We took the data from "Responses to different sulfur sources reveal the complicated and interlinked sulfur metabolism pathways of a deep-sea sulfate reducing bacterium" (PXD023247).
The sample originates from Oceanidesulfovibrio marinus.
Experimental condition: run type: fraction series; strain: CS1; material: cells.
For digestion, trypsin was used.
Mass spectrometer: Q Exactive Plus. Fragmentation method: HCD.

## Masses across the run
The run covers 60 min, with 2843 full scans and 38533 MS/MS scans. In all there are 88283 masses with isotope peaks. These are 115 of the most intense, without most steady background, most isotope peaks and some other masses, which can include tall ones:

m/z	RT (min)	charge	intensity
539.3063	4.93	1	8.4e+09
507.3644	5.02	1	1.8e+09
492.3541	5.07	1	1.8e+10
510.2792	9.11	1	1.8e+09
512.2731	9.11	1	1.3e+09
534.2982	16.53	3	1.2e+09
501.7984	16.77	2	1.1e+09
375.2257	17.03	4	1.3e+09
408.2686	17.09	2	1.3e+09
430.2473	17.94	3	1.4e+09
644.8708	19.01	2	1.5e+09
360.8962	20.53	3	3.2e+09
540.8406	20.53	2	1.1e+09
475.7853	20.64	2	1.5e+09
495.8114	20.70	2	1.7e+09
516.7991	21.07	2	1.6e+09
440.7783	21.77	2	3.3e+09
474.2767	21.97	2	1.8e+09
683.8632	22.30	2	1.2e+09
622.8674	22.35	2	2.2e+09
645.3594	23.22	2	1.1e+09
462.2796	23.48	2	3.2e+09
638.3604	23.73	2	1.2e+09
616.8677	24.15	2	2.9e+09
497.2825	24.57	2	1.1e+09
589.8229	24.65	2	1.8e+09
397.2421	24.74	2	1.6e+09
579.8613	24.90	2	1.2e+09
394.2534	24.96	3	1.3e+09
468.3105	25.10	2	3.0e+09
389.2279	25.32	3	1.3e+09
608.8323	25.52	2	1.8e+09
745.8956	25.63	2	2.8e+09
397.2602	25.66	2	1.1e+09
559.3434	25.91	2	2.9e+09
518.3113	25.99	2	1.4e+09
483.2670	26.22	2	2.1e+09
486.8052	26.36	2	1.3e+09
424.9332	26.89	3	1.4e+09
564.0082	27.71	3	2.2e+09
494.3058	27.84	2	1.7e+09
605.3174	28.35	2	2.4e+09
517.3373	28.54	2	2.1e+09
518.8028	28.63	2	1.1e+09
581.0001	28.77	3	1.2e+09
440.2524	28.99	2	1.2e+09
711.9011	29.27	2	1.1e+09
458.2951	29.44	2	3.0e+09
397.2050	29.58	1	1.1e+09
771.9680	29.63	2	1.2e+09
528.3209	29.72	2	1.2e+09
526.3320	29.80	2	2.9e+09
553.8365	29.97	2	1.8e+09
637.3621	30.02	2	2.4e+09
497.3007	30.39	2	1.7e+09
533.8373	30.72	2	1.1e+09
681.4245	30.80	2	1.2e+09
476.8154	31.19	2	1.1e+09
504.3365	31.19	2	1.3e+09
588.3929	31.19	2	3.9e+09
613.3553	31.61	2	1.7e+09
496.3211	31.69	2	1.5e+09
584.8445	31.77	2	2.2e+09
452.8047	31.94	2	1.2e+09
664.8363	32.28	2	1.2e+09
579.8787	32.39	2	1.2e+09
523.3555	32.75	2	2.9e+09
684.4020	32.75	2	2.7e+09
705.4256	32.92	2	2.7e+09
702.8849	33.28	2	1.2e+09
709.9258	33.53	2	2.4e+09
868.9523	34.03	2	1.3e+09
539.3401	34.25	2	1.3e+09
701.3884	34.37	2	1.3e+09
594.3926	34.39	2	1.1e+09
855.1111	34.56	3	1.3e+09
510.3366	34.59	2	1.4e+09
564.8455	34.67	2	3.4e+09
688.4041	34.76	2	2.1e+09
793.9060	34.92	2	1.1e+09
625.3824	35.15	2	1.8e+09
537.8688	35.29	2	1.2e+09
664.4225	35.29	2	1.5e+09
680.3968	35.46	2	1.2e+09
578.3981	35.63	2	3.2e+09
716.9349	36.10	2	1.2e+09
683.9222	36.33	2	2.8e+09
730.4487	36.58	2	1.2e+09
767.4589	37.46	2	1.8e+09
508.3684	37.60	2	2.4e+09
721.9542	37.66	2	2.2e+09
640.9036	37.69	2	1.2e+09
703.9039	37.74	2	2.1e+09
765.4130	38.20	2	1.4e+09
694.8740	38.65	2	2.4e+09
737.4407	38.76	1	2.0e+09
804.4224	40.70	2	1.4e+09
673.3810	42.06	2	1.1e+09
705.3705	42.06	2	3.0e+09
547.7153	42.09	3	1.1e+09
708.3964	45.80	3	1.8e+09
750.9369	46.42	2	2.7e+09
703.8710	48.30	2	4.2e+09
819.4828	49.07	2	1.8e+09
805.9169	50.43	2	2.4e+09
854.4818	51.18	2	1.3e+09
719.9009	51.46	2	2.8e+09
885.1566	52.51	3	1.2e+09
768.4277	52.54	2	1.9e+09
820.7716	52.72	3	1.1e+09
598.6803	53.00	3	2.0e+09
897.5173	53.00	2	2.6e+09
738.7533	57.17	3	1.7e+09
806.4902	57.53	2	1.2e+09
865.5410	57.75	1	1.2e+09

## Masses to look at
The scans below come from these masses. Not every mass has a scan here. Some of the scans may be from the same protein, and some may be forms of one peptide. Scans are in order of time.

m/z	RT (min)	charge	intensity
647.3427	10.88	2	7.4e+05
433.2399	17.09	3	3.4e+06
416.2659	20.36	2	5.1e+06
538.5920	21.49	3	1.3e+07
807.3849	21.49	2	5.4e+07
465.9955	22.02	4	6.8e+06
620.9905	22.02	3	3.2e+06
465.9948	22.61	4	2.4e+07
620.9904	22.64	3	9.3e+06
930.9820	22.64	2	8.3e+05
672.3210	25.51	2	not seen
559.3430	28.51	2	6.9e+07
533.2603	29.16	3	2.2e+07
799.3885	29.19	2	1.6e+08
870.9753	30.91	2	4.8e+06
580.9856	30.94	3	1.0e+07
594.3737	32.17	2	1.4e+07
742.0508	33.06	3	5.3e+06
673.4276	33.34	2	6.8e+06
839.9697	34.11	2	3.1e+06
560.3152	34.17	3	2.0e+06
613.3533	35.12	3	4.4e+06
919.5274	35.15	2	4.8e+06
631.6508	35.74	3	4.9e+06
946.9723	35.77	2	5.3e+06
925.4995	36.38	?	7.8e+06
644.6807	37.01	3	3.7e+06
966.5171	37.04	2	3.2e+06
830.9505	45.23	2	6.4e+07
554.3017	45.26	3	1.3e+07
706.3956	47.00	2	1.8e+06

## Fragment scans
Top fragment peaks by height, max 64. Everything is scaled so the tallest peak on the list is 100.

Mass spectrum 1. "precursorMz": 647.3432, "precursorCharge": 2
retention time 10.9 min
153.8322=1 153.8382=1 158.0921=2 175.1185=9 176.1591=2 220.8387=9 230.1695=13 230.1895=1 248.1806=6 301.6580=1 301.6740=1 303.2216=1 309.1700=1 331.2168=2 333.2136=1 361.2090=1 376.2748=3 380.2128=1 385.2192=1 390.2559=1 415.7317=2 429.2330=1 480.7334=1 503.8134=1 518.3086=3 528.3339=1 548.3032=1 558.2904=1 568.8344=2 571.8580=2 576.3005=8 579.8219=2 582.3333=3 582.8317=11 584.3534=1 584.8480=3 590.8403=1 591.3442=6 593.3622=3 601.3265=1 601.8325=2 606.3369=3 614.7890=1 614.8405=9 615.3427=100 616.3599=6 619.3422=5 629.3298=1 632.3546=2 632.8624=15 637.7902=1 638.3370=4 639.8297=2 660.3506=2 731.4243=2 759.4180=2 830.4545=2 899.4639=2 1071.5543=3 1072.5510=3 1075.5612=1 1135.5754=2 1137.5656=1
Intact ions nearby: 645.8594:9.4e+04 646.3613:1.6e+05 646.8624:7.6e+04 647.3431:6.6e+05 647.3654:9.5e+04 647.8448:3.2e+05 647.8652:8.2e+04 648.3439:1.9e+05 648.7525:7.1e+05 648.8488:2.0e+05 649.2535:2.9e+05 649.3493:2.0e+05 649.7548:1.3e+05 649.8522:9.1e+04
Peptide candidates: {"[+229.1629]-TSAGNVAM[+15.9949]AAR": "90%"}
From: Transcriptional regulator (DQK91_08110, A0A6P1ZIC0)
Identified fragments:
- y1, 175.1185
- b1, 331.2168
- b5, 660.3506
- b6, 759.4180
- b7, 830.4545
- y1-NH3, 158.0921
- y10-CH4SO, 899.4639
- a1, 303.2216
- a2, 390.2559
- a5, 632.3546
- a6, 731.4243
- parent-CH4SO++, 615.3427
- parent-H2O++, 638.3370
- whole tag, 230.1695

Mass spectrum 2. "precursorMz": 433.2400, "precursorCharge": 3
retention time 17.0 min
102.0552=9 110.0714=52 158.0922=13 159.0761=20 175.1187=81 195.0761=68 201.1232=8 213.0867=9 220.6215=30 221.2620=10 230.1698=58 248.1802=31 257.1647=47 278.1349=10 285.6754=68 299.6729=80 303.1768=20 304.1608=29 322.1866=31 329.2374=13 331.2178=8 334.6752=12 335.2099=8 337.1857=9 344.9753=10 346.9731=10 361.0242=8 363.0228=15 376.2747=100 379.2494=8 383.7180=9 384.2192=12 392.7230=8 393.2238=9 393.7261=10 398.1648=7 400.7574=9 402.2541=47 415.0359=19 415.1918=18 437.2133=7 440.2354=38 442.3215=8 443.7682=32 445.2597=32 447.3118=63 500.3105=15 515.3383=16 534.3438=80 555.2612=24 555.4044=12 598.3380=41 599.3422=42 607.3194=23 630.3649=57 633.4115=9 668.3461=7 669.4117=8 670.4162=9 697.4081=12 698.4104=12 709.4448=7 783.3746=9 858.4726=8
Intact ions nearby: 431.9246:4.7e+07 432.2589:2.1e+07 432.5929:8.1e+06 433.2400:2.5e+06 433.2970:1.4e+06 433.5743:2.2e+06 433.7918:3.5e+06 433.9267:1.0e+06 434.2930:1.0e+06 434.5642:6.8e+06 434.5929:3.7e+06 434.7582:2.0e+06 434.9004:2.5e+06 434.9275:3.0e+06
Peptide candidates: {"[+229.1629]-TAIDLDHQR": "99%"}
From: Penicillin-binding protein 1A (DQK91_19885, A0A6P1ZC20)
Identified fragments:
- y1, 175.1187
- y2, 303.1768
- y3, 440.2354
- y3++, 220.6215
- y4, 555.2612
- y4++, 278.1349
- y5, 668.3461
- y5++, 334.6752
- y6, 783.3746
- b1, 331.2178
- b2, 402.2541
- b3, 515.3383
- b4, 630.3649
- b6, 858.4726
- y1-NH3, 158.0922
- immonium H, 110.0714
- whole tag, 230.1698

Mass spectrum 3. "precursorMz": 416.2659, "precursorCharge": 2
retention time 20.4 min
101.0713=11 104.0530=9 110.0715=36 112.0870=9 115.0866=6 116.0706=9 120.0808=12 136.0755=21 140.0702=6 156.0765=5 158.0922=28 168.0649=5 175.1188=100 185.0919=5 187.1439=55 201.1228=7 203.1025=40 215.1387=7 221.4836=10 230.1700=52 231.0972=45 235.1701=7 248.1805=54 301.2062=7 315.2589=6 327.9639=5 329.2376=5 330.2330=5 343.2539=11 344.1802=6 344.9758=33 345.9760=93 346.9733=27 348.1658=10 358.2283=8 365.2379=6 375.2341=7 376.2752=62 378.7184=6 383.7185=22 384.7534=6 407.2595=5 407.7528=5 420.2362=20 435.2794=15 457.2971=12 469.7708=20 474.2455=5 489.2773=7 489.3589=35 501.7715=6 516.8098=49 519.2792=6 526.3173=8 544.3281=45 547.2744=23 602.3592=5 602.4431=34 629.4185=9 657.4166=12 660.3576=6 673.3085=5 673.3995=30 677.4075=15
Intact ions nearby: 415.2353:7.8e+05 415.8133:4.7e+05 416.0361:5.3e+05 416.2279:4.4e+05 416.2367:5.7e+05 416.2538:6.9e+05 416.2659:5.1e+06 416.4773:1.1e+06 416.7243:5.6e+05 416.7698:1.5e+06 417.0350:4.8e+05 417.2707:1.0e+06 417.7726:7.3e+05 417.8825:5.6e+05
Peptide candidates: not identified

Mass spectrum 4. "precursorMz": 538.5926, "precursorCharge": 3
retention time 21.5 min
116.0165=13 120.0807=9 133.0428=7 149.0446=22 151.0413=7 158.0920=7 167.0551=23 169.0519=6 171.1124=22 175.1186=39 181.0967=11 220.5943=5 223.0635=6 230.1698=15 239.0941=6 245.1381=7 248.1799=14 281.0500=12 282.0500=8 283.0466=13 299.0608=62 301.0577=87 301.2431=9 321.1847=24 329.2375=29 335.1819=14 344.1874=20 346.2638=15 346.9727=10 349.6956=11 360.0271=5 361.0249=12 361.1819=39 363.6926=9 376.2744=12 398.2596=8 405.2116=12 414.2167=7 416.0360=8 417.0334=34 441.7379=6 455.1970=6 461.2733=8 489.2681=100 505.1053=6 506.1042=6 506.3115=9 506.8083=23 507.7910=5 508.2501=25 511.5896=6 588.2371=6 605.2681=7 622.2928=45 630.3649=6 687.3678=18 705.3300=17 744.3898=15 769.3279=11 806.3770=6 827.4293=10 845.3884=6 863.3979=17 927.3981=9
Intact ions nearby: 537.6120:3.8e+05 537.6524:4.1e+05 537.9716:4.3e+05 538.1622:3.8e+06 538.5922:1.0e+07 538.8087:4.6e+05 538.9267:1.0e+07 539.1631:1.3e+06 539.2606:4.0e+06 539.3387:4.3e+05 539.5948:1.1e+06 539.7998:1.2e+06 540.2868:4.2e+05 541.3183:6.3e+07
Peptide candidates: {"[+229.1629]-VC[+57.0215]PTGTM[+15.9949]NFGER": "99%"}
From: Formate dehydrogenase (DQK91_15335, A0A6P1ZEJ8)
Identified fragments:
- y1, 175.1186
- y3, 361.1819
- y3++, 181.0967
- y4, 508.2501
- y5, 622.2928
- y6, 769.3279
- y8, 927.3981
- b1, 329.2375
- b2, 489.2681
- b4, 687.3678
- b5, 744.3898
- y1-NH3, 158.0920
- y5-NH3, 605.2681
- y6-CH4SO, 705.3300
- y7-CH4SO, 806.3770
- y8-CH4SO, 863.3979
- y8-H2O++, 455.1970
- b6-H2O, 827.4293
- a1, 301.2431
- a2, 461.2733
- immonium F, 120.0807
- immonium C(cam), 133.0428
- whole tag, 230.1698

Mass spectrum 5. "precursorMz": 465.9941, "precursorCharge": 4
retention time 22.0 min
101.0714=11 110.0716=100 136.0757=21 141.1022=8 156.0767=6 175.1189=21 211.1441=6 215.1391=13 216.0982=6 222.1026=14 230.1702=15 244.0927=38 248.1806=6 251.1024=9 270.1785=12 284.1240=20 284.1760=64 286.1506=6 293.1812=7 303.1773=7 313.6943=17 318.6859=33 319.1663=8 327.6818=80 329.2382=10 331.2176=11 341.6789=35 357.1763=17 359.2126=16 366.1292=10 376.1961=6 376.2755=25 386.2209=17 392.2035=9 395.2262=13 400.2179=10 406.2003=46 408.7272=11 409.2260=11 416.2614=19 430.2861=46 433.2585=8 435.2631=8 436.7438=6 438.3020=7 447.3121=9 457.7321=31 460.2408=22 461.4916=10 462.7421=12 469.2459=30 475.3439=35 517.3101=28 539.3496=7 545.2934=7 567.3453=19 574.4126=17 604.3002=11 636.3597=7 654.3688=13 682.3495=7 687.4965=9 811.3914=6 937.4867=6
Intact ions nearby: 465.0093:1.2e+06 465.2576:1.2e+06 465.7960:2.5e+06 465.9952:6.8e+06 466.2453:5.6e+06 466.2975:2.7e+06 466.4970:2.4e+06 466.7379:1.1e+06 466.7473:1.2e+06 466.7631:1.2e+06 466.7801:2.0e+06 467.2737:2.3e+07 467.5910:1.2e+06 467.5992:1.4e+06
Peptide candidates: {"[+229.1629]-EWHELPAN[+0.9840]HTLQR": "95%"}
From: Formate dehydrogenase (DQK91_15335, A0A6P1ZEJ8)
Identified fragments:
- y1, 175.1189
- y2, 303.1773
- y3, 416.2614
- y4, 517.3101
- y5, 654.3688
- y8, 937.4867
- y8++, 469.2459
- b1, 359.2126
- b2, 545.2934
- b3, 682.3495
- b3++, 341.6789
- b4, 811.3914
- b4++, 406.2003
- b5++, 462.7421
- b8++, 604.3002
- y2-NH3, 286.1506
- y5-H2O, 636.3597
- y5-H2O++, 318.6859
- y6-H2O++, 376.1961
- y8-H2O++, 460.2408
- a1, 331.2176
- parent-H2O++++, 461.4916
- internal LP, 211.1441
- internal TL, 215.1391
- internal PAN[+0.9840], 284.1240
- immonium Q, 101.0714
- immonium H, 110.0716
- whole tag, 230.1702

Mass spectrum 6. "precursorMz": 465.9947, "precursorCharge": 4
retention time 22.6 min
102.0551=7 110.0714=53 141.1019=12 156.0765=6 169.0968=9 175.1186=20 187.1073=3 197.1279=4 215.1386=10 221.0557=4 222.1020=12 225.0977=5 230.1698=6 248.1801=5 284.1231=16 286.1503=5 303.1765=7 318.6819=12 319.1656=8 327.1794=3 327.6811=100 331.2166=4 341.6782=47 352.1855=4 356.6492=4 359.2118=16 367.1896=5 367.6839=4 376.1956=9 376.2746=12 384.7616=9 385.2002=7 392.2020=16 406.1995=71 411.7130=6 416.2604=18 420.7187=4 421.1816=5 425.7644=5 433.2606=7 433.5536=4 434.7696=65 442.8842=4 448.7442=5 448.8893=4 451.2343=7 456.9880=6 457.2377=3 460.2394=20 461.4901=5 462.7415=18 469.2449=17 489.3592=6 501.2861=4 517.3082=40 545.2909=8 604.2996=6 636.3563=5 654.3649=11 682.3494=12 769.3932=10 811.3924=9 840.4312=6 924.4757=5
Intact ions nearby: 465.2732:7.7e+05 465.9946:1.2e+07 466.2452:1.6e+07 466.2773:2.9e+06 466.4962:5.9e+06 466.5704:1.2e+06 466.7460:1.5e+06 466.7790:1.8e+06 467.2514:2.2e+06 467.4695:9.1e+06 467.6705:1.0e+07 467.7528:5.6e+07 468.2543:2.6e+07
The same precursor as scan 5. Recurring here: scan 5's b5++, b8++, y1, y2, y3, y4, y5 and y8++.
Peptide candidates: {"[+229.1629]-EWHELPAN[+0.9840]HTLQR": "99%"}
From: Formate dehydrogenase (DQK91_15335, A0A6P1ZEJ8)
Identified fragments:
- y1, 175.1186
- y2, 303.1765
- y3, 416.2604
- y4, 517.3082
- y5, 654.3649
- y6, 769.3932
- y6++, 385.2002
- y7, 840.4312
- y7++, 420.7187
- y8++, 469.2449
- b1, 359.2118
- b2, 545.2909
- b3, 682.3494
- b3++, 341.6782
- b4, 811.3924
- b4++, 406.1995
- b5, 924.4757
- b5++, 462.7415
- b8++, 604.2996
- b9+++, 448.8893
- y2-NH3, 286.1503
- y5-H2O, 636.3563
- y5-H2O++, 318.6819
- y6-H2O++, 376.1956
- y7-H2O++, 411.7130
- y8-H2O++, 460.2394
- a1, 331.2166
- parent-H2O++++, 461.4901
- internal PA-CO, 141.1019
- internal PA, 169.0968
- internal TL-H2O, 197.1279
- internal TL, 215.1386
- internal PAN[+0.9840], 284.1231
- internal PAN[+0.9840]H, 421.1816
- immonium E, 102.0551
- immonium H, 110.0714
- whole tag, 230.1698

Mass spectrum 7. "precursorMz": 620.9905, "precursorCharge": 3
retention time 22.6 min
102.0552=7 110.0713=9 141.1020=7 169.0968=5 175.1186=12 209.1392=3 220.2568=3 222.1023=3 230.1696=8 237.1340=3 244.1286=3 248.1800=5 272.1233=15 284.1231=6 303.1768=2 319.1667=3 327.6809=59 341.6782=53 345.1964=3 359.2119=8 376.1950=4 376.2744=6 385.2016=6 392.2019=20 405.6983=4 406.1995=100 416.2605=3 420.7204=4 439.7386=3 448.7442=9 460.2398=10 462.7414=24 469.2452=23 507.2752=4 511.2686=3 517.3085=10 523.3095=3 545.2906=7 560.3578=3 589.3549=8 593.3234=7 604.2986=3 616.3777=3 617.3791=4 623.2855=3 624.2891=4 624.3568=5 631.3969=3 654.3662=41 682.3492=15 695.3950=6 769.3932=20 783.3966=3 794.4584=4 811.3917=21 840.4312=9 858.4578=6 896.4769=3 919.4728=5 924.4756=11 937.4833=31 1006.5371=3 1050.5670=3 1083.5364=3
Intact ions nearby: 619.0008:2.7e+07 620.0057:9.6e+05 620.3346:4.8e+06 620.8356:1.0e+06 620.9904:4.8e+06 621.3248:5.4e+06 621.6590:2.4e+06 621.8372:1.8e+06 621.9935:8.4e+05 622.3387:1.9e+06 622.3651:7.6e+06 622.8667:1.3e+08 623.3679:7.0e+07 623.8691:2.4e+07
Same neutral mass as scan 6, at another charge and at about the same time. The peaks in common include that scan's y3, y4, y5, y6, y6++, y7, y7++ and y8++.
Peptide candidates: {"[+229.1629]-EWHELPAN[+0.9840]HTLQR": "99%"}
From: Formate dehydrogenase (DQK91_15335, A0A6P1ZEJ8)
Identified fragments:
- y1, 175.1186
- y2, 303.1768
- y3, 416.2605
- y4, 517.3085
- y5, 654.3662
- y6, 769.3932
- y6++, 385.2016
- y7, 840.4312
- y7++, 420.7204
- y8, 937.4833
- y8++, 469.2452
- y9, 1050.5670
- b1, 359.2119
- b2, 545.2906
- b3, 682.3492
- b3++, 341.6782
- b4, 811.3917
- b4++, 406.1995
- b5, 924.4756
- b5++, 462.7414
- b6++, 511.2686
- b8++, 604.2986
- y6-H2O++, 376.1950
- y8-H2O, 919.4728
- y8-H2O++, 460.2398
- a4, 783.3966
- a5, 896.4769
- internal PA-CO, 141.1020
- internal PA, 169.0968
- internal PAN[+0.9840], 284.1231
- immonium E, 102.0552
- immonium H, 110.0713
- whole tag, 230.1696

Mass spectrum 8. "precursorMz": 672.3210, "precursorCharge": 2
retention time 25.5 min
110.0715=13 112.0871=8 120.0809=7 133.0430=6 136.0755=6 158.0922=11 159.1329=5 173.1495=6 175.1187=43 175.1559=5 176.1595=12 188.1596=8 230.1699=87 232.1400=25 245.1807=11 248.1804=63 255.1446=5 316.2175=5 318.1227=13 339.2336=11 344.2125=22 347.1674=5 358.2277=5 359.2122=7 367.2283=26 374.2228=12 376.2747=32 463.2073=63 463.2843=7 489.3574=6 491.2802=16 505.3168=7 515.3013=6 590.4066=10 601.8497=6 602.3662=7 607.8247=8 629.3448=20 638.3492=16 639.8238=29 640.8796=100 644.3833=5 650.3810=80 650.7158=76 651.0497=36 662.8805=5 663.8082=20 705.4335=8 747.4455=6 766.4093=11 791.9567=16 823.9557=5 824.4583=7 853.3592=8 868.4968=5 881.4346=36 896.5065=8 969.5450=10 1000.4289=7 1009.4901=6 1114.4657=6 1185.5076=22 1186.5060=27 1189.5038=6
Peptide candidates: {"[+229.1629]-NFFQDQC[+57.0215]R": "99%"}
From: Formate dehydrogenase (DQK91_15335, A0A6P1ZEJ8)
Identified fragments:
- y1, 175.1187
- y3, 463.2073
- y6, 853.3592
- y7, 1000.4289
- b1, 344.2125
- b2, 491.2802
- b3, 638.3492
- b4, 766.4093
- b5, 881.4346
- b6, 1009.4901
- y1-NH3, 158.0922
- y2-NH3, 318.1227
- a1, 316.2175
- a2, 463.2843
- parent-NH3++, 663.8082
- immonium R-NH3, 112.0871
- immonium F, 120.0809
- immonium C(cam), 133.0430
- whole tag, 230.1699

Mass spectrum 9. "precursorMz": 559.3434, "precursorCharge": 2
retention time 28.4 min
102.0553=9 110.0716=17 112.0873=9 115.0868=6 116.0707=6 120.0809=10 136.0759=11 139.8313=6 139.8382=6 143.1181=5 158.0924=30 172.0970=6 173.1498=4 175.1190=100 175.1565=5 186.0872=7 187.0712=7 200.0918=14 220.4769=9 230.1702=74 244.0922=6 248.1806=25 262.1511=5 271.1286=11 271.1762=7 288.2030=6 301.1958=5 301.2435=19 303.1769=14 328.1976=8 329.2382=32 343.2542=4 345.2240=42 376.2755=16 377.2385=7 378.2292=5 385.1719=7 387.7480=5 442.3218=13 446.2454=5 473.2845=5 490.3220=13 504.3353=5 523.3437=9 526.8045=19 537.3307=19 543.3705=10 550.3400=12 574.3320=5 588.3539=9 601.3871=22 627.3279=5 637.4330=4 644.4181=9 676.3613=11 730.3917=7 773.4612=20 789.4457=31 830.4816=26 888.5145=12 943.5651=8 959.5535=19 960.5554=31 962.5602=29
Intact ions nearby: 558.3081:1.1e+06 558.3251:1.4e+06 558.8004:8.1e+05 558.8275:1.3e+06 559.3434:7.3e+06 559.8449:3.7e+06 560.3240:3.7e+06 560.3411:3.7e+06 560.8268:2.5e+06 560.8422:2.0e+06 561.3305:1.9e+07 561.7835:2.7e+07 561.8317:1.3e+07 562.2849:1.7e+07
Peptide candidates: {"[+229.1629]-VLTTEGLR": "99%"}
From: 3-phosphoshikimate 1-carboxyvinyltransferase (aroA, A0ABX6NGV2)
Identified fragments:
- y1, 175.1190
- y2, 288.2030
- y3, 345.2240
- y6, 676.3613
- y7, 789.4457
- b1, 329.2382
- b2, 442.3218
- b3, 543.3705
- b4, 644.4181
- b5, 773.4612
- b6, 830.4816
- b7, 943.5651
- y1-NH3, 158.0924
- y2-NH3, 271.1762
- y3-NH3, 328.1976
- a1, 301.2435
- parent-H2O++, 550.3400
- internal EG, 187.0712
- immonium E, 102.0553
- immonium R-NH3, 112.0873
- whole tag, 230.1702

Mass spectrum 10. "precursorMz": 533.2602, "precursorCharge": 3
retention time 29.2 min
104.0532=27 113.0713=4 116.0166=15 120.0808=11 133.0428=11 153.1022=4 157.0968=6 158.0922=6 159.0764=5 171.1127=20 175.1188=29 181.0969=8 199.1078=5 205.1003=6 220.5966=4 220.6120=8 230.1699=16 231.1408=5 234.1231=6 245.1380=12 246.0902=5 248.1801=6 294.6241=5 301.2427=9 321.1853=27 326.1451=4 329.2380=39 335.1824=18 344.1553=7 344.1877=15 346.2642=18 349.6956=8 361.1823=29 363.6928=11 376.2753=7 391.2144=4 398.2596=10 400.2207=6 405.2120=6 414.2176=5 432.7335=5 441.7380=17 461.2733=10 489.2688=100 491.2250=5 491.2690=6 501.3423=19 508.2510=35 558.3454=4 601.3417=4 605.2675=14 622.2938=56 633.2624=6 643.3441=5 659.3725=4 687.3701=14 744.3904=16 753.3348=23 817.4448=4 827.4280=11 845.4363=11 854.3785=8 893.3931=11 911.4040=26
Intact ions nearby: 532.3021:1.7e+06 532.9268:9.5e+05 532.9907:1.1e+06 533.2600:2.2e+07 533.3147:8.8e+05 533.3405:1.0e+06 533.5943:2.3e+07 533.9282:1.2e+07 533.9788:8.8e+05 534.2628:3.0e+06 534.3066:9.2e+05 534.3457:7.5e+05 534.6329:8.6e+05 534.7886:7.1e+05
Compared with scan 4, the neutral mass is about 16.00 Da lighter. Recurring here: that scan's b2, b4, b5, y1, y3, y3++, y4 and y5. Shifted by that mass: that scan's y6 to 753.3348, y8 to 911.4040.
Peptide candidates: {"[+229.1629]-VC[+57.0215]PTGTMNFGER": "99%"}
From: Formate dehydrogenase (DQK91_15335, A0A6P1ZEJ8)
Identified fragments:
- y1, 175.1188
- y3, 361.1823
- y3++, 181.0969
- y4, 508.2510
- y5, 622.2938
- y6, 753.3348
- y7, 854.3785
- y8, 911.4040
- b1, 329.2380
- b2, 489.2688
- b4, 687.3701
- b5, 744.3904
- b6, 845.4363
- y1-NH3, 158.0922
- y3-NH3, 344.1553
- y4-NH3, 491.2250
- y5-NH3, 605.2675
- y8-H2O, 893.3931
- b6-H2O, 827.4280
- a1, 301.2427
- a2, 461.2733
- a4, 659.3725
- a6, 817.4448
- internal TG, 159.0764
- internal PT-CO, 171.1127
- internal PT, 199.1078
- internal MN, 246.0902
- immonium M, 104.0532
- immonium F, 120.0808
- immonium C(cam), 133.0428
- whole tag, 230.1699

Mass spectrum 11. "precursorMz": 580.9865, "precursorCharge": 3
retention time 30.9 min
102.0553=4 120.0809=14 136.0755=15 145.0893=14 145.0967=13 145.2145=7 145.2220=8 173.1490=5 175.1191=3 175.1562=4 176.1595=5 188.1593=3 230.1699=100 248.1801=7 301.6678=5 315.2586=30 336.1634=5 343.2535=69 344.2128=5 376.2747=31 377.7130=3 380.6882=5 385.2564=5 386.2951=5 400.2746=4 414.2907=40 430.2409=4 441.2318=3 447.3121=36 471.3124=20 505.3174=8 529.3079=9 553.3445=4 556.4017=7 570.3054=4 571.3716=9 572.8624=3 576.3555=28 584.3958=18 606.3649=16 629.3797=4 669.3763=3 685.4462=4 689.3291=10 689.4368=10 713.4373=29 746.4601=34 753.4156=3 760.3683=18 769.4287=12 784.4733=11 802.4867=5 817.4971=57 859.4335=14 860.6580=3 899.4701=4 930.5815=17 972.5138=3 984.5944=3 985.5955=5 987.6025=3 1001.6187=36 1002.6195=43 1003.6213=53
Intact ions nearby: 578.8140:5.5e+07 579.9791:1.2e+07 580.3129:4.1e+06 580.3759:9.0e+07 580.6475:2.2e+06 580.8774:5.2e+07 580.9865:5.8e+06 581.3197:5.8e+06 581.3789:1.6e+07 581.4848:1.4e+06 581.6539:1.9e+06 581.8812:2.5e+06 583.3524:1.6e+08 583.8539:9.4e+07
Peptide candidates: {"[+229.1629]-DDATGAVLYTEK[+229.1629]": "90%"}
From: Formate dehydrogenase (DQK91_15335, A0A6P1ZEJ8)
Identified fragments:
- y1, 376.2747
- y2, 505.3174
- y3, 606.3649
- y4, 769.4287
- b5, 689.3291
- b6, 760.3683
- b7, 859.4335
- b8, 972.5138
- immonium E, 102.0553
- immonium Y, 136.0755
- whole tag, 230.1699
Likely also present: [+229.1629]-LAGIEAK[+229.1629], charge 2, m/z 580.38; its peaks: b2 414.2907, y2 447.3121, b3 471.3124, y3 576.3555, b4 584.3958, y4 689.4368, b5 713.4373, y5 746.4601, b6 784.4733, y6 817.4971

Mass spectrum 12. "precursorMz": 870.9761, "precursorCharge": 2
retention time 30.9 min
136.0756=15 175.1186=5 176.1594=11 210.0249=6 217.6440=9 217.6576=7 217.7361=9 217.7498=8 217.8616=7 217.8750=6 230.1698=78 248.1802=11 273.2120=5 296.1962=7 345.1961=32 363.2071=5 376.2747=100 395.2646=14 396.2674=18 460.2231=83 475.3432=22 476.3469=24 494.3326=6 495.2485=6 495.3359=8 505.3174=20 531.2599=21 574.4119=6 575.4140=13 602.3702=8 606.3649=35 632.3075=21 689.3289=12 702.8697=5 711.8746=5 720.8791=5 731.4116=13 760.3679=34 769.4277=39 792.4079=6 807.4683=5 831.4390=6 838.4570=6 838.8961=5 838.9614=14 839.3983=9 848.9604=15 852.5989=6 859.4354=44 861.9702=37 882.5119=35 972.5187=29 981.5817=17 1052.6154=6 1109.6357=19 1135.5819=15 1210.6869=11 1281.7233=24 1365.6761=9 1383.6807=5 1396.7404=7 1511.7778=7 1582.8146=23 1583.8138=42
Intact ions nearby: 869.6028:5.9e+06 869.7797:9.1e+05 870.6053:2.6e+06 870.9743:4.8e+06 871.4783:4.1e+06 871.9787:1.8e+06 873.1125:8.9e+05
The same neutral mass as scan 11, at another charge and at about the same time. The peaks in common include that scan's b5, b6, b7, b8, y1, y2, y3 and y4.
Peptide candidates: {"[+229.1629]-DDATGAVLYTEK[+229.1629]": "99%"}
From: Formate dehydrogenase (DQK91_15335, A0A6P1ZEJ8)
Identified fragments:
- y1, 376.2747
- y2, 505.3174
- y3, 606.3649
- y4, 769.4277
- y5, 882.5119
- y6, 981.5817
- y7, 1052.6154
- y8, 1109.6357
- y9, 1210.6869
- y10, 1281.7233
- y11, 1396.7404
- b1, 345.1961
- b2, 460.2231
- b3, 531.2599
- b4, 632.3075
- b5, 689.3289
- b6, 760.3679
- b7, 859.4354
- b8, 972.5187
- b9, 1135.5819
- b11, 1365.6761
- a7, 831.4390
- parent-H2O++, 861.9702
- immonium Y, 136.0756
- whole tag, 230.1698

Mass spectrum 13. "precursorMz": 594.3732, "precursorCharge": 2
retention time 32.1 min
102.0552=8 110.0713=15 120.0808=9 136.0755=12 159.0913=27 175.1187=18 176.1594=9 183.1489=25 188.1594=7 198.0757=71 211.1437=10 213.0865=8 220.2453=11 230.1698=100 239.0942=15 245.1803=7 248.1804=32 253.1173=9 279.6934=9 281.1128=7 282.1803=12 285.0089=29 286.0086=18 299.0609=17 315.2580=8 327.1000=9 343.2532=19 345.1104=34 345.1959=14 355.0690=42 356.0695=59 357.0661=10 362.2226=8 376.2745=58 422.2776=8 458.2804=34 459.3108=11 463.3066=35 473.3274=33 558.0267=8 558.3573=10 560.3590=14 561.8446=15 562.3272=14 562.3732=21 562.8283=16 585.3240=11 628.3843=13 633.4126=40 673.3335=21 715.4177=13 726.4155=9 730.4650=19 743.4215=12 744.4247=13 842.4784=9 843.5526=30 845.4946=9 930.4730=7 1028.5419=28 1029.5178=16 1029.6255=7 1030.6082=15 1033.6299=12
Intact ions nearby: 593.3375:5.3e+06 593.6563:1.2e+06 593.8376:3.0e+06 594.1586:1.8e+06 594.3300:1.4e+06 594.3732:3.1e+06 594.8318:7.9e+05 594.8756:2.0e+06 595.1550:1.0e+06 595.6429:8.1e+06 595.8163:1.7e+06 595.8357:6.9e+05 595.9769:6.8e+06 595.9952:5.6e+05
Peptide candidates: {"[+229.1629]-LDGLSPK[+229.1629]": "98%"}
From: Transcriptional regulator (DQK91_08110, A0A6P1ZIC0)
Identified fragments:
- y1, 376.2745
- y2, 473.3274
- y3, 560.3590
- y5, 730.4650
- y6, 845.4946
- b1, 343.2532
- b2, 458.2804
- b4, 628.3843
- b5, 715.4177
- a1, 315.2580
- whole tag, 230.1698

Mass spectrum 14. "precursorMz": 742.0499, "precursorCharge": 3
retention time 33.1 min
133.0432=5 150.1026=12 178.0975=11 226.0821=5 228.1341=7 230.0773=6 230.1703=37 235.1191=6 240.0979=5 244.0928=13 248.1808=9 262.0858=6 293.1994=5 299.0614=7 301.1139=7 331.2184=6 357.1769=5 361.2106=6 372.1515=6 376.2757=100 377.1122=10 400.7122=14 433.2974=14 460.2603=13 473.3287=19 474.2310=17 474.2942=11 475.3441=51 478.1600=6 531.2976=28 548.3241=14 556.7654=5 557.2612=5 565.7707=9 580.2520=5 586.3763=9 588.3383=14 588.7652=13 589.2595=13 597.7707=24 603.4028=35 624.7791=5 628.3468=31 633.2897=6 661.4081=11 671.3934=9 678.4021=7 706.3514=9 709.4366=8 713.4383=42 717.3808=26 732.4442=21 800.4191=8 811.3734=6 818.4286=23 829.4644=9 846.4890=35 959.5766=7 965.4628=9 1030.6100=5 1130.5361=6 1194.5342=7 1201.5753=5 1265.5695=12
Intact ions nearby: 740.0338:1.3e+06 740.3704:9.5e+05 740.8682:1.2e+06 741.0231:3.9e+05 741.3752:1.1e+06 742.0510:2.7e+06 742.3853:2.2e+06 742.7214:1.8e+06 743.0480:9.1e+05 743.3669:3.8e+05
Peptide candidates: {"[+229.1629]-MLNETM[+15.9949]NDALNEQVK[+229.1629]": "99%"}
From: Ferritin (DQK91_21465, A0A6P1ZDQ8)
Identified fragments:
- y1, 376.2757
- y2, 475.3441
- y3, 603.4028
- y4, 732.4442
- y5, 846.4890
- y6, 959.5766
- y7, 1030.6100
- b1, 361.2106
- b2, 474.2942
- b3, 588.3383
- b4, 717.3808
- b5, 818.4286
- b6, 965.4628
- b8, 1194.5342
- b9, 1265.5695
- y3-NH3, 586.3763
- y5-NH3, 829.4644
- b5-H2O, 800.4191
- b8-CH4SO, 1130.5361
- b9-CH4SO, 1201.5753
- internal NE-H2O, 226.0821
- internal LN, 228.1341
- internal ND, 230.0773
- internal NE, 244.0928
- internal M[+15.9949]N, 262.0858
- internal NDA, 301.1139
- internal LNE, 357.1769
- internal NEQ, 372.1515
- internal M[+15.9949]ND, 377.1122
- internal TM[+15.9949]ND, 478.1600
- whole tag, 230.1703

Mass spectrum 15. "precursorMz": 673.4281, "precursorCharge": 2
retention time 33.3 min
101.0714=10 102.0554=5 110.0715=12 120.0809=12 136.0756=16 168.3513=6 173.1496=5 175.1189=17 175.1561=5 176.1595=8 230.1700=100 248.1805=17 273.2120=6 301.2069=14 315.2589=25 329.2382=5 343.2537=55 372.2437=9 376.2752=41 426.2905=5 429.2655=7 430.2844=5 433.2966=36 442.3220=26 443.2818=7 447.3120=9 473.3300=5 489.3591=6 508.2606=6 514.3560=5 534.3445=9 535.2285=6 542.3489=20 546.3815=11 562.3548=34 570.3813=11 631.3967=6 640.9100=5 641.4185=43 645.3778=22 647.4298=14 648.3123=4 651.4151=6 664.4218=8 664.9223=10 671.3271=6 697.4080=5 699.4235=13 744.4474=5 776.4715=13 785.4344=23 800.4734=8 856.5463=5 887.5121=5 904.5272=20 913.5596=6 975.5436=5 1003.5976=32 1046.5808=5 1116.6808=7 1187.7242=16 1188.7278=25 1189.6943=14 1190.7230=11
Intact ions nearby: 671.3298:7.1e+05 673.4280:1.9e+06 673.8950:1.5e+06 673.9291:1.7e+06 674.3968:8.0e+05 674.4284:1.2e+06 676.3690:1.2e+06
Peptide candidates: {"[+229.1629]-IVQETLGK[+229.1629]": "99%"}
From: LysR family transcriptional regulator (E8L03_05620, A0ABX6NDM1)
Identified fragments:
- y1, 376.2752
- y2, 433.2966
- y3, 546.3815
- y4, 647.4298
- y5, 776.4715
- y6, 904.5272
- y7, 1003.5976
- b1, 343.2537
- b2, 442.3220
- b3, 570.3813
- b4, 699.4235
- b5, 800.4734
- b6, 913.5596
- a1, 315.2589
- parent-H2O++, 664.4218
- immonium Q, 101.0714
- immonium E, 102.0554
- whole tag, 230.1700
- parent-H2O++ iso1, 664.9223

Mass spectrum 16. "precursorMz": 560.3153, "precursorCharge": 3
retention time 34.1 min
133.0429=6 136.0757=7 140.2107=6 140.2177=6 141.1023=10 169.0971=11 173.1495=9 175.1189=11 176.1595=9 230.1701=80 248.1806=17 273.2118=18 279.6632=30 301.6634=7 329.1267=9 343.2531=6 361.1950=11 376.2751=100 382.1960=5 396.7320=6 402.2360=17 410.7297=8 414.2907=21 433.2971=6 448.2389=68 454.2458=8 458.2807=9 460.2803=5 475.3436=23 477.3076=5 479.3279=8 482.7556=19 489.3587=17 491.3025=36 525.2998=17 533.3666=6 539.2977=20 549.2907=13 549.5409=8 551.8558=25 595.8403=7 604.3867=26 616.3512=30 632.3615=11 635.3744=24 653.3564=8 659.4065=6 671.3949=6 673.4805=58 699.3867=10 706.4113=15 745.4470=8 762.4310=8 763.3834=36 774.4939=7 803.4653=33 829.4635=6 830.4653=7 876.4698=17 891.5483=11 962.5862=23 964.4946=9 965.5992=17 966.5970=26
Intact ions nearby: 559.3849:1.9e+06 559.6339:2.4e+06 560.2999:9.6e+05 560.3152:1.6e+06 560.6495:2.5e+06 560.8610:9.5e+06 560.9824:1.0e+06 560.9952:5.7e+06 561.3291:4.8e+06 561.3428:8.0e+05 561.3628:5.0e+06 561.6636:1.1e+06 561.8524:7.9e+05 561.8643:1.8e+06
Peptide candidates: {"[+229.1629]-ISEGM[+15.9949]LPAC[+57.0215]VK[+229.1629]": "99%"}
From: Formate dehydrogenase (DQK91_15335, A0A6P1ZEJ8)
Identified fragments:
- y1, 376.2751
- y2, 475.3436
- y3, 635.3744
- y4, 706.4113
- y5, 803.4653
- y5++, 402.2360
- b1, 343.2531
- b4, 616.3512
- b5, 763.3834
- b6, 876.4698
- b5-CH4SO, 699.3867
- internal PAC[+57.0215], 329.1267
- immonium C(cam), 133.0429
- whole tag, 230.1701

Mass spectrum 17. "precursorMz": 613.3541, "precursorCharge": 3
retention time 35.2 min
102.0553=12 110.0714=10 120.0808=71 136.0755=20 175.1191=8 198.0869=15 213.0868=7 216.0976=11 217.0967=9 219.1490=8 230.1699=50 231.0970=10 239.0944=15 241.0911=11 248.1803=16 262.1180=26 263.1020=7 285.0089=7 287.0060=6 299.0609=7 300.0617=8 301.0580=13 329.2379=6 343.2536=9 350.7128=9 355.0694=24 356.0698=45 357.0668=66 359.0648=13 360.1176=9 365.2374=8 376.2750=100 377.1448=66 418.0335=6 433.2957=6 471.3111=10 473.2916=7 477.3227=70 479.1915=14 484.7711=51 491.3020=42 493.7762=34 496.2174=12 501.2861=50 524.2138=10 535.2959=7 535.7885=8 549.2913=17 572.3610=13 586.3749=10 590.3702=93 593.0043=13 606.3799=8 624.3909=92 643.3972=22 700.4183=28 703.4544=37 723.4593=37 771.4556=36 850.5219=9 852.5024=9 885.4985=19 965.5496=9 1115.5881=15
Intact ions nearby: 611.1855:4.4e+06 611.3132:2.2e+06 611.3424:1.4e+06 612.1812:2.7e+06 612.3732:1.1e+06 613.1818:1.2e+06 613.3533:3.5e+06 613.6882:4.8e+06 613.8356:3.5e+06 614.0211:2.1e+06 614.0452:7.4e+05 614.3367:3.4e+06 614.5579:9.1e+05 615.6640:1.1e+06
Peptide candidates: {"[+229.1629]-LQTAGANTEVFTK[+229.1629]": "99%"}
From: AAA family ATPase (E8L03_01620, A0ABX6NAU5)
Identified fragments:
- y1, 376.2750
- y2, 477.3227
- y3, 624.3909
- y4, 723.4593
- y5, 852.5024
- b1, 343.2536
- b2, 471.3111
- b3, 572.3610
- b4, 643.3972
- b5, 700.4183
- b6, 771.4556
- b7, 885.4985
- b9, 1115.5881
- y3-H2O, 606.3799
- immonium E, 102.0553
- immonium F, 120.0808
- whole tag, 230.1699

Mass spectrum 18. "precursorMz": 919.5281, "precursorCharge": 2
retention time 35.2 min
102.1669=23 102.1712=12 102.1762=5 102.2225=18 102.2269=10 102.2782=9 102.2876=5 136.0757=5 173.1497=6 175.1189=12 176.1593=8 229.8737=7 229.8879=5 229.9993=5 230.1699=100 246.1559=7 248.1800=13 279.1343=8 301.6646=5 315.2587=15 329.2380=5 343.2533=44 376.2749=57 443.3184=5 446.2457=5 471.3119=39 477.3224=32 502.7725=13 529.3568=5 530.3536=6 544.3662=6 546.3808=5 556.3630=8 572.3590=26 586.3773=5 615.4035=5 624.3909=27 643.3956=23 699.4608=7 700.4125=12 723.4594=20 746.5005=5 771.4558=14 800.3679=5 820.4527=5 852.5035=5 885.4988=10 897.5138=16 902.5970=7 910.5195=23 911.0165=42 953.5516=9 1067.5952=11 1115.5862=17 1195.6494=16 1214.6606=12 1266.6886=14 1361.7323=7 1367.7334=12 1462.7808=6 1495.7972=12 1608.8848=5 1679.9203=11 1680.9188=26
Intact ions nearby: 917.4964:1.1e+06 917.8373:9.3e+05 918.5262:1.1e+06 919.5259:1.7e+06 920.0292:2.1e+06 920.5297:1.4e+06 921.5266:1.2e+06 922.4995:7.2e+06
The same neutral mass as scan 17, at another charge and at about the same time. Shared peaks include scan 17's b6, b7, b9, y1, y2, y3, y4 and y5.
Peptide candidates: {"[+229.1629]-LQTAGANTEVFTK[+229.1629]": "99%"}
From: AAA family ATPase (E8L03_01620, A0ABX6NAU5)
Identified fragments:
- y1, 376.2749
- y2, 477.3224
- y3, 624.3909
- y4, 723.4594
- y5, 852.5035
- y6, 953.5516
- y7, 1067.5952
- y9, 1195.6494
- y10, 1266.6886
- y11, 1367.7334
- y12, 1495.7972
- b1, 343.2533
- b2, 471.3119
- b3, 572.3590
- b4, 643.3956
- b5, 700.4125
- b6, 771.4558
- b7, 885.4988
- b9, 1115.5862
- b10, 1214.6606
- b11, 1361.7323
- b12, 1462.7808
- a1, 315.2587
- a2, 443.3184
- a3, 544.3662
- a4, 615.4035
- parent-H2O++, 910.5195
- parent-NH3++, 911.0165
- whole tag, 230.1699

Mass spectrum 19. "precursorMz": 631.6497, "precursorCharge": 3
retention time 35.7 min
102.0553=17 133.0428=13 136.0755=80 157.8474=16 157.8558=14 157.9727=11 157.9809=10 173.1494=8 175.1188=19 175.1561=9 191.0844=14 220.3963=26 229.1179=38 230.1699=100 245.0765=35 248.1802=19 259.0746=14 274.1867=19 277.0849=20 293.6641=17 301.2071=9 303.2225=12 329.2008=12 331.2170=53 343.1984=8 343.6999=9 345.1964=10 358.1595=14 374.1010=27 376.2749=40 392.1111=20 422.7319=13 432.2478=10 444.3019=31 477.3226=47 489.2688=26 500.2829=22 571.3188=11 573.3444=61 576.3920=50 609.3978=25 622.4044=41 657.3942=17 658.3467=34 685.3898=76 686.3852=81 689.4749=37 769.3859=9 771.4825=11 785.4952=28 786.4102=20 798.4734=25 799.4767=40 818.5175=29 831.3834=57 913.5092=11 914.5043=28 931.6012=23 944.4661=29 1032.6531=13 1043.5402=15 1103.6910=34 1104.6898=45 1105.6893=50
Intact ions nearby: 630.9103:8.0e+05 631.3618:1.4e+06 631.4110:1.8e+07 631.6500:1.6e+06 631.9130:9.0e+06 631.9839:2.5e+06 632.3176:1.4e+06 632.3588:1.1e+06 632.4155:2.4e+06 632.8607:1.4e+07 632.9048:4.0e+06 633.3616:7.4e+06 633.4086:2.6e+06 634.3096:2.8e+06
Peptide candidates: {"[+229.1629]-GAWGDDLYQSAPEVR": "99%"}
From: Penicillin-binding protein 1A (DQK91_19885, A0A6P1ZC20)
Identified fragments:
- y1, 175.1188
- y2, 274.1867
- y4, 500.2829
- y5, 571.3188
- y6, 658.3467
- y7, 786.4102
- b6, 831.3834
- b7, 944.4661
- y7-NH3, 769.3859
- immonium E, 102.0553
- immonium Y, 136.0755
- whole tag, 230.1699

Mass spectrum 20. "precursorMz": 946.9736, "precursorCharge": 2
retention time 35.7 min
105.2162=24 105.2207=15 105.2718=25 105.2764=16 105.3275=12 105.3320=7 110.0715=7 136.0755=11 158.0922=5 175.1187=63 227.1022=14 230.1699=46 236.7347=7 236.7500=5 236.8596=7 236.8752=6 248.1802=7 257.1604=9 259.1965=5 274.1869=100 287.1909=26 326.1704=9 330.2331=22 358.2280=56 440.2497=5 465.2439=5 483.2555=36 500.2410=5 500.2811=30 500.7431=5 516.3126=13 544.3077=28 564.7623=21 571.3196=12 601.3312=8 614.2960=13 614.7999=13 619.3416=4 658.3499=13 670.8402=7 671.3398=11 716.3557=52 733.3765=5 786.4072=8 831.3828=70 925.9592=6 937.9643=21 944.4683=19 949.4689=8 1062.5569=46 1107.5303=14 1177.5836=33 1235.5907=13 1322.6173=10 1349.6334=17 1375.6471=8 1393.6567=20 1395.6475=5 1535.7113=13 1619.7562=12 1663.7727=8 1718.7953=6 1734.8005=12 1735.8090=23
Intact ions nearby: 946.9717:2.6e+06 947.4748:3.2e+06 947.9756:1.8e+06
The same neutral mass as scan 19, at another charge and at about the same time. Recurring here: scan 19's b6, b7, y1, y2, y4, y5, y6 and y7.
Peptide candidates: {"[+229.1629]-GAWGDDLYQSAPEVR": "99%"}
From: Penicillin-binding protein 1A (DQK91_19885, A0A6P1ZC20)
Identified fragments:
- y1, 175.1187
- y2, 274.1869
- y4, 500.2811
- y5, 571.3196
- y6, 658.3499
- y7, 786.4072
- y8, 949.4689
- y9, 1062.5569
- y10, 1177.5836
- y12, 1349.6334
- y13, 1535.7113
- b1, 287.1909
- b2, 358.2280
- b3, 544.3077
- b4, 601.3312
- b5, 716.3557
- b6, 831.3828
- b7, 944.4683
- b8, 1107.5303
- b9, 1235.5907
- b10, 1322.6173
- b11, 1393.6567
- b13, 1619.7562
- y1-NH3, 158.0922
- y2-NH3, 257.1604
- y4-NH3, 483.2555
- b11-H2O, 1375.6471
- a1, 259.1965
- a2, 330.2331
- a3, 516.3126
- parent-H2O++, 937.9643
- internal PE, 227.1022
- internal PEV, 326.1704
- immonium Y, 136.0755
- whole tag, 230.1699

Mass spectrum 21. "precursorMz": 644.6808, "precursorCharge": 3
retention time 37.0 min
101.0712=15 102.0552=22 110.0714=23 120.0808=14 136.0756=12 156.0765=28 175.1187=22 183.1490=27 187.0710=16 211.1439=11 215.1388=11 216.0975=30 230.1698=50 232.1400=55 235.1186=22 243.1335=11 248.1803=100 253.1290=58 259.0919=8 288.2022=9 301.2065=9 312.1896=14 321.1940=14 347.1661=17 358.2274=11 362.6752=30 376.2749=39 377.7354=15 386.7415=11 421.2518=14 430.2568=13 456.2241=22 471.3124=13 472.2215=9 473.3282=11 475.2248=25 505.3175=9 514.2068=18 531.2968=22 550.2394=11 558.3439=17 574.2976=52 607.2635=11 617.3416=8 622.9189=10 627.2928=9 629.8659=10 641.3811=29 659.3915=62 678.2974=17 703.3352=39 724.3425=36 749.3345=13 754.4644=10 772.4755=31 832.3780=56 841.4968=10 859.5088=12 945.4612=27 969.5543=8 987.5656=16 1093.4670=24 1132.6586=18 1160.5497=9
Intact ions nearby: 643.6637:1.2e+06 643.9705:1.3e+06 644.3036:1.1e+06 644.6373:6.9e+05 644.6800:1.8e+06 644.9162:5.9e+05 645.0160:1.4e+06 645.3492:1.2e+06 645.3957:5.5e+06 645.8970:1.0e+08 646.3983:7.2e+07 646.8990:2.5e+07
Peptide candidates: {"[+229.1629]-QLSTISQLEEVQDGR": "99%"}
From: LysR family transcriptional regulator (E8L03_05620, A0ABX6NDM1)
Identified fragments:
- y1, 175.1187
- y2, 232.1400
- y3, 347.1661
- y4, 475.2248
- y5, 574.2976
- y6, 703.3352
- y7, 832.3780
- y8, 945.4612
- y10, 1160.5497
- b1, 358.2274
- b2, 471.3124
- b3, 558.3439
- b4, 659.3915
- b5, 772.4755
- b6, 859.5088
- b7, 987.5656
- b4-H2O, 641.3811
- b5-H2O, 754.4644
- b6-H2O, 841.4968
- b7-H2O, 969.5543
- immonium Q, 101.0712
- immonium E, 102.0552
- whole tag, 230.1698

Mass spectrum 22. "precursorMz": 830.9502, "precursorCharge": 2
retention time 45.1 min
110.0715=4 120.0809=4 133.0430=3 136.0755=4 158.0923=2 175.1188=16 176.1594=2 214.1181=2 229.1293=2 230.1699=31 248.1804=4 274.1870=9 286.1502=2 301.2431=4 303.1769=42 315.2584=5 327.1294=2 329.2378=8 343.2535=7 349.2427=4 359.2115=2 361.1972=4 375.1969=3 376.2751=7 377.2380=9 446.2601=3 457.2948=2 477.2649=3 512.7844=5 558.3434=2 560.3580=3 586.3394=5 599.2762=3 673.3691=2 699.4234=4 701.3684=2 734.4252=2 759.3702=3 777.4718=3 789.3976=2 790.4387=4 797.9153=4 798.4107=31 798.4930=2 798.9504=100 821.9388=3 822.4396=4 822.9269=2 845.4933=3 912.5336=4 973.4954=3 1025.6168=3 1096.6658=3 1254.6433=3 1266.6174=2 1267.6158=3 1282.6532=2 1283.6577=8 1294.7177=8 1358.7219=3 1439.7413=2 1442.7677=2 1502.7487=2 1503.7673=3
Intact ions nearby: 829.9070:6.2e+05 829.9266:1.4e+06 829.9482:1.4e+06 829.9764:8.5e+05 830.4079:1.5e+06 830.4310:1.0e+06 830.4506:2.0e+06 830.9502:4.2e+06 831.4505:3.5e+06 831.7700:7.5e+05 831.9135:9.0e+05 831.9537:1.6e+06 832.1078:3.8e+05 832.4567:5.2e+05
Peptide candidates: {"[+229.1629]-INELVNLAM[+15.9949]DQR": "99%"}
From: Ferritin (DQK91_21465, A0A6P1ZDQ8)
Identified fragments:
- y1, 175.1188
- y2, 303.1769
- b1, 343.2535
- b2, 457.2948
- b3, 586.3394
- b4, 699.4234
- b5, 798.4930
- b6, 912.5336
- b7, 1025.6168
- b10, 1358.7219
- y1-NH3, 158.0923
- y2-NH3, 286.1502
- y11-CH4SO, 1254.6433
- b10-CH4SO, 1294.7177
- a1, 315.2584
- a3, 558.3434
- parent-CH4SO++, 798.9504
- parent-H2O++, 821.9388
- parent-NH3++, 822.4396
- whole tag, 230.1699

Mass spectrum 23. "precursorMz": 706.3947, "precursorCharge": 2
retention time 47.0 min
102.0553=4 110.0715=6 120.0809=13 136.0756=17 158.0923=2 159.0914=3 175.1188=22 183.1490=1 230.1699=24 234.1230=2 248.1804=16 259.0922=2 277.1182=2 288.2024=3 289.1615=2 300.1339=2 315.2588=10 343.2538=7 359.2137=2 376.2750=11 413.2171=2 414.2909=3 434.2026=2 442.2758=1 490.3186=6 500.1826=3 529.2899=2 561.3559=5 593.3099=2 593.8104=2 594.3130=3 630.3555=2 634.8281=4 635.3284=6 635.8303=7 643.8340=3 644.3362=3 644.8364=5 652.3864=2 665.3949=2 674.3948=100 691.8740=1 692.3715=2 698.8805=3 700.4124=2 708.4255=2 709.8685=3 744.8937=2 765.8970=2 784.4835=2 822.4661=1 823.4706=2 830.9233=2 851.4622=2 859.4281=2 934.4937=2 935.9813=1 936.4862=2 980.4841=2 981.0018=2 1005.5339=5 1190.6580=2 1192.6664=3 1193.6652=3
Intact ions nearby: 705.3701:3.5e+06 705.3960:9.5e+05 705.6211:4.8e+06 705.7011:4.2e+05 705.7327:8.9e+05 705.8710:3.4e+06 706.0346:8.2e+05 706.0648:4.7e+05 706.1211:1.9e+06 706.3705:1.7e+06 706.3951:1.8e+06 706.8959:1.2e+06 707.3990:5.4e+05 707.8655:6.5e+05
Peptide candidates: {"[+229.1629]-IAM[+15.9949]SLSLFER": "60%"}
From: 3-phosphoshikimate 1-carboxyvinyltransferase (aroA, A0ABX6NGV2), if the peptide is right
Identified fragments:
- y1, 175.1188
- y7, 851.4622
- b1, 343.2538
- b2, 414.2909
- y1-NH3, 158.0923
- y3-NH3, 434.2026
- y8-CH4SO, 934.4937
- y8-H2O, 980.4841
- y9-CH4SO, 1005.5339
- b4-H2O, 630.3555
- a1, 315.2588
- parent-CH4SO++, 674.3948
- immonium E, 102.0553
- immonium F, 120.0809
- whole tag, 230.1699

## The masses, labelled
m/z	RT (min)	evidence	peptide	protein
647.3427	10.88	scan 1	[+229.1629]-TSAGNVAM[+15.9949]AAR	Transcriptional regulator (A0A6P1ZIC0)
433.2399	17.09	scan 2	[+229.1629]-TAIDLDHQR	Penicillin-binding protein 1A (A0A6P1ZC20)
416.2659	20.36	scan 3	not assigned	-
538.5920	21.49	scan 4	[+229.1629]-VC[+57.0215]PTGTM[+15.9949]NFGER	Formate dehydrogenase (A0A6P1ZEJ8)
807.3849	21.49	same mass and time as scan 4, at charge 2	[+229.1629]-VC[+57.0215]PTGTM[+15.9949]NFGER	Formate dehydrogenase (A0A6P1ZEJ8)
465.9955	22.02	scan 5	[+229.1629]-EWHELPAN[+0.9840]HTLQR	Formate dehydrogenase (A0A6P1ZEJ8)
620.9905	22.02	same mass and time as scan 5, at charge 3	[+229.1629]-EWHELPAN[+0.9840]HTLQR	Formate dehydrogenase (A0A6P1ZEJ8)
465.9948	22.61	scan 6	[+229.1629]-EWHELPAN[+0.9840]HTLQR	Formate dehydrogenase (A0A6P1ZEJ8)
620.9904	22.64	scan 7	[+229.1629]-EWHELPAN[+0.9840]HTLQR	Formate dehydrogenase (A0A6P1ZEJ8)
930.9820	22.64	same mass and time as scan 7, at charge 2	[+229.1629]-EWHELPAN[+0.9840]HTLQR	Formate dehydrogenase (A0A6P1ZEJ8)
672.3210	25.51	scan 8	[+229.1629]-NFFQDQC[+57.0215]R	Formate dehydrogenase (A0A6P1ZEJ8)
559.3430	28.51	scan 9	[+229.1629]-VLTTEGLR	aroA
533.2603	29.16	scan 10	[+229.1629]-VC[+57.0215]PTGTMNFGER	Formate dehydrogenase (A0A6P1ZEJ8)
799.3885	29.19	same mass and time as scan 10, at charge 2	[+229.1629]-VC[+57.0215]PTGTMNFGER	Formate dehydrogenase (A0A6P1ZEJ8)
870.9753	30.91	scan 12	[+229.1629]-DDATGAVLYTEK[+229.1629]	Formate dehydrogenase (A0A6P1ZEJ8)
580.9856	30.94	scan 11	[+229.1629]-DDATGAVLYTEK[+229.1629]	Formate dehydrogenase (A0A6P1ZEJ8)
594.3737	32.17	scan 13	[+229.1629]-LDGLSPK[+229.1629]	Transcriptional regulator (A0A6P1ZIC0)
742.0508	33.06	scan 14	[+229.1629]-MLNETM[+15.9949]NDALNEQVK[+229.1629]	Ferritin (A0A6P1ZDQ8)
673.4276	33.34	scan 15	[+229.1629]-IVQETLGK[+229.1629]	LysR family transcriptional regulator (A0ABX6NDM1)
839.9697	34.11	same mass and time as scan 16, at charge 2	[+229.1629]-ISEGM[+15.9949]LPAC[+57.0215]VK[+229.1629]	Formate dehydrogenase (A0A6P1ZEJ8)
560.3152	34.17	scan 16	[+229.1629]-ISEGM[+15.9949]LPAC[+57.0215]VK[+229.1629]	Formate dehydrogenase (A0A6P1ZEJ8)
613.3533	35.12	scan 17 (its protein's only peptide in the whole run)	[+229.1629]-LQTAGANTEVFTK[+229.1629]	AAA family ATPase (A0ABX6NAU5) (rests on one peptide)
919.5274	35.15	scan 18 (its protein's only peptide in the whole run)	[+229.1629]-LQTAGANTEVFTK[+229.1629]	AAA family ATPase (A0ABX6NAU5) (rests on one peptide)
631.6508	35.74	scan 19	[+229.1629]-GAWGDDLYQSAPEVR	Penicillin-binding protein 1A (A0A6P1ZC20)
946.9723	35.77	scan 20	[+229.1629]-GAWGDDLYQSAPEVR	Penicillin-binding protein 1A (A0A6P1ZC20)
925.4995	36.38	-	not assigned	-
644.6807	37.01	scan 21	[+229.1629]-QLSTISQLEEVQDGR	LysR family transcriptional regulator (A0ABX6NDM1)
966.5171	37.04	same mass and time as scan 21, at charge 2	[+229.1629]-QLSTISQLEEVQDGR	LysR family transcriptional regulator (A0ABX6NDM1)
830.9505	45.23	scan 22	[+229.1629]-INELVNLAM[+15.9949]DQR	Ferritin (A0A6P1ZDQ8)
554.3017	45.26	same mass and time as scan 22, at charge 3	[+229.1629]-INELVNLAM[+15.9949]DQR	Ferritin (A0A6P1ZDQ8)
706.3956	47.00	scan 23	[+229.1629]-IAM[+15.9949]SLSLFER (uncertain)	aroA, if the peptide is right

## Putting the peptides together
- Scans 1 and 13: 2 peptides of Transcriptional regulator (DQK91_08110, A0A6P1ZIC0). These scans cover residues 66-72 and 520-530 of its 558 residues.
- Scans 2, 19 and 20: 2 peptides of Penicillin-binding protein 1A (DQK91_19885, A0A6P1ZC20). These scans cover residues 307-315 and 627-641 of its 809 residues.
- Scans 4, 5, 6, 7, 8, 10, 11, 12 and 16: 5 peptides of Formate dehydrogenase (DQK91_15335, A0A6P1ZEJ8). These scans cover residues 24-36, 68-75, 97-108 and 148-170 of its 244 residues.
- Scans 14 and 22: 2 peptides of Ferritin (DQK91_21465, A0A6P1ZDQ8). These scans cover residues 1-15 and 101-112 of its 168 residues.
- Scans 15 and 21: 2 peptides of LysR family transcriptional regulator (E8L03_05620, A0ABX6NDM1). These scans cover residues 126-140 and 221-228 of its 297 residues.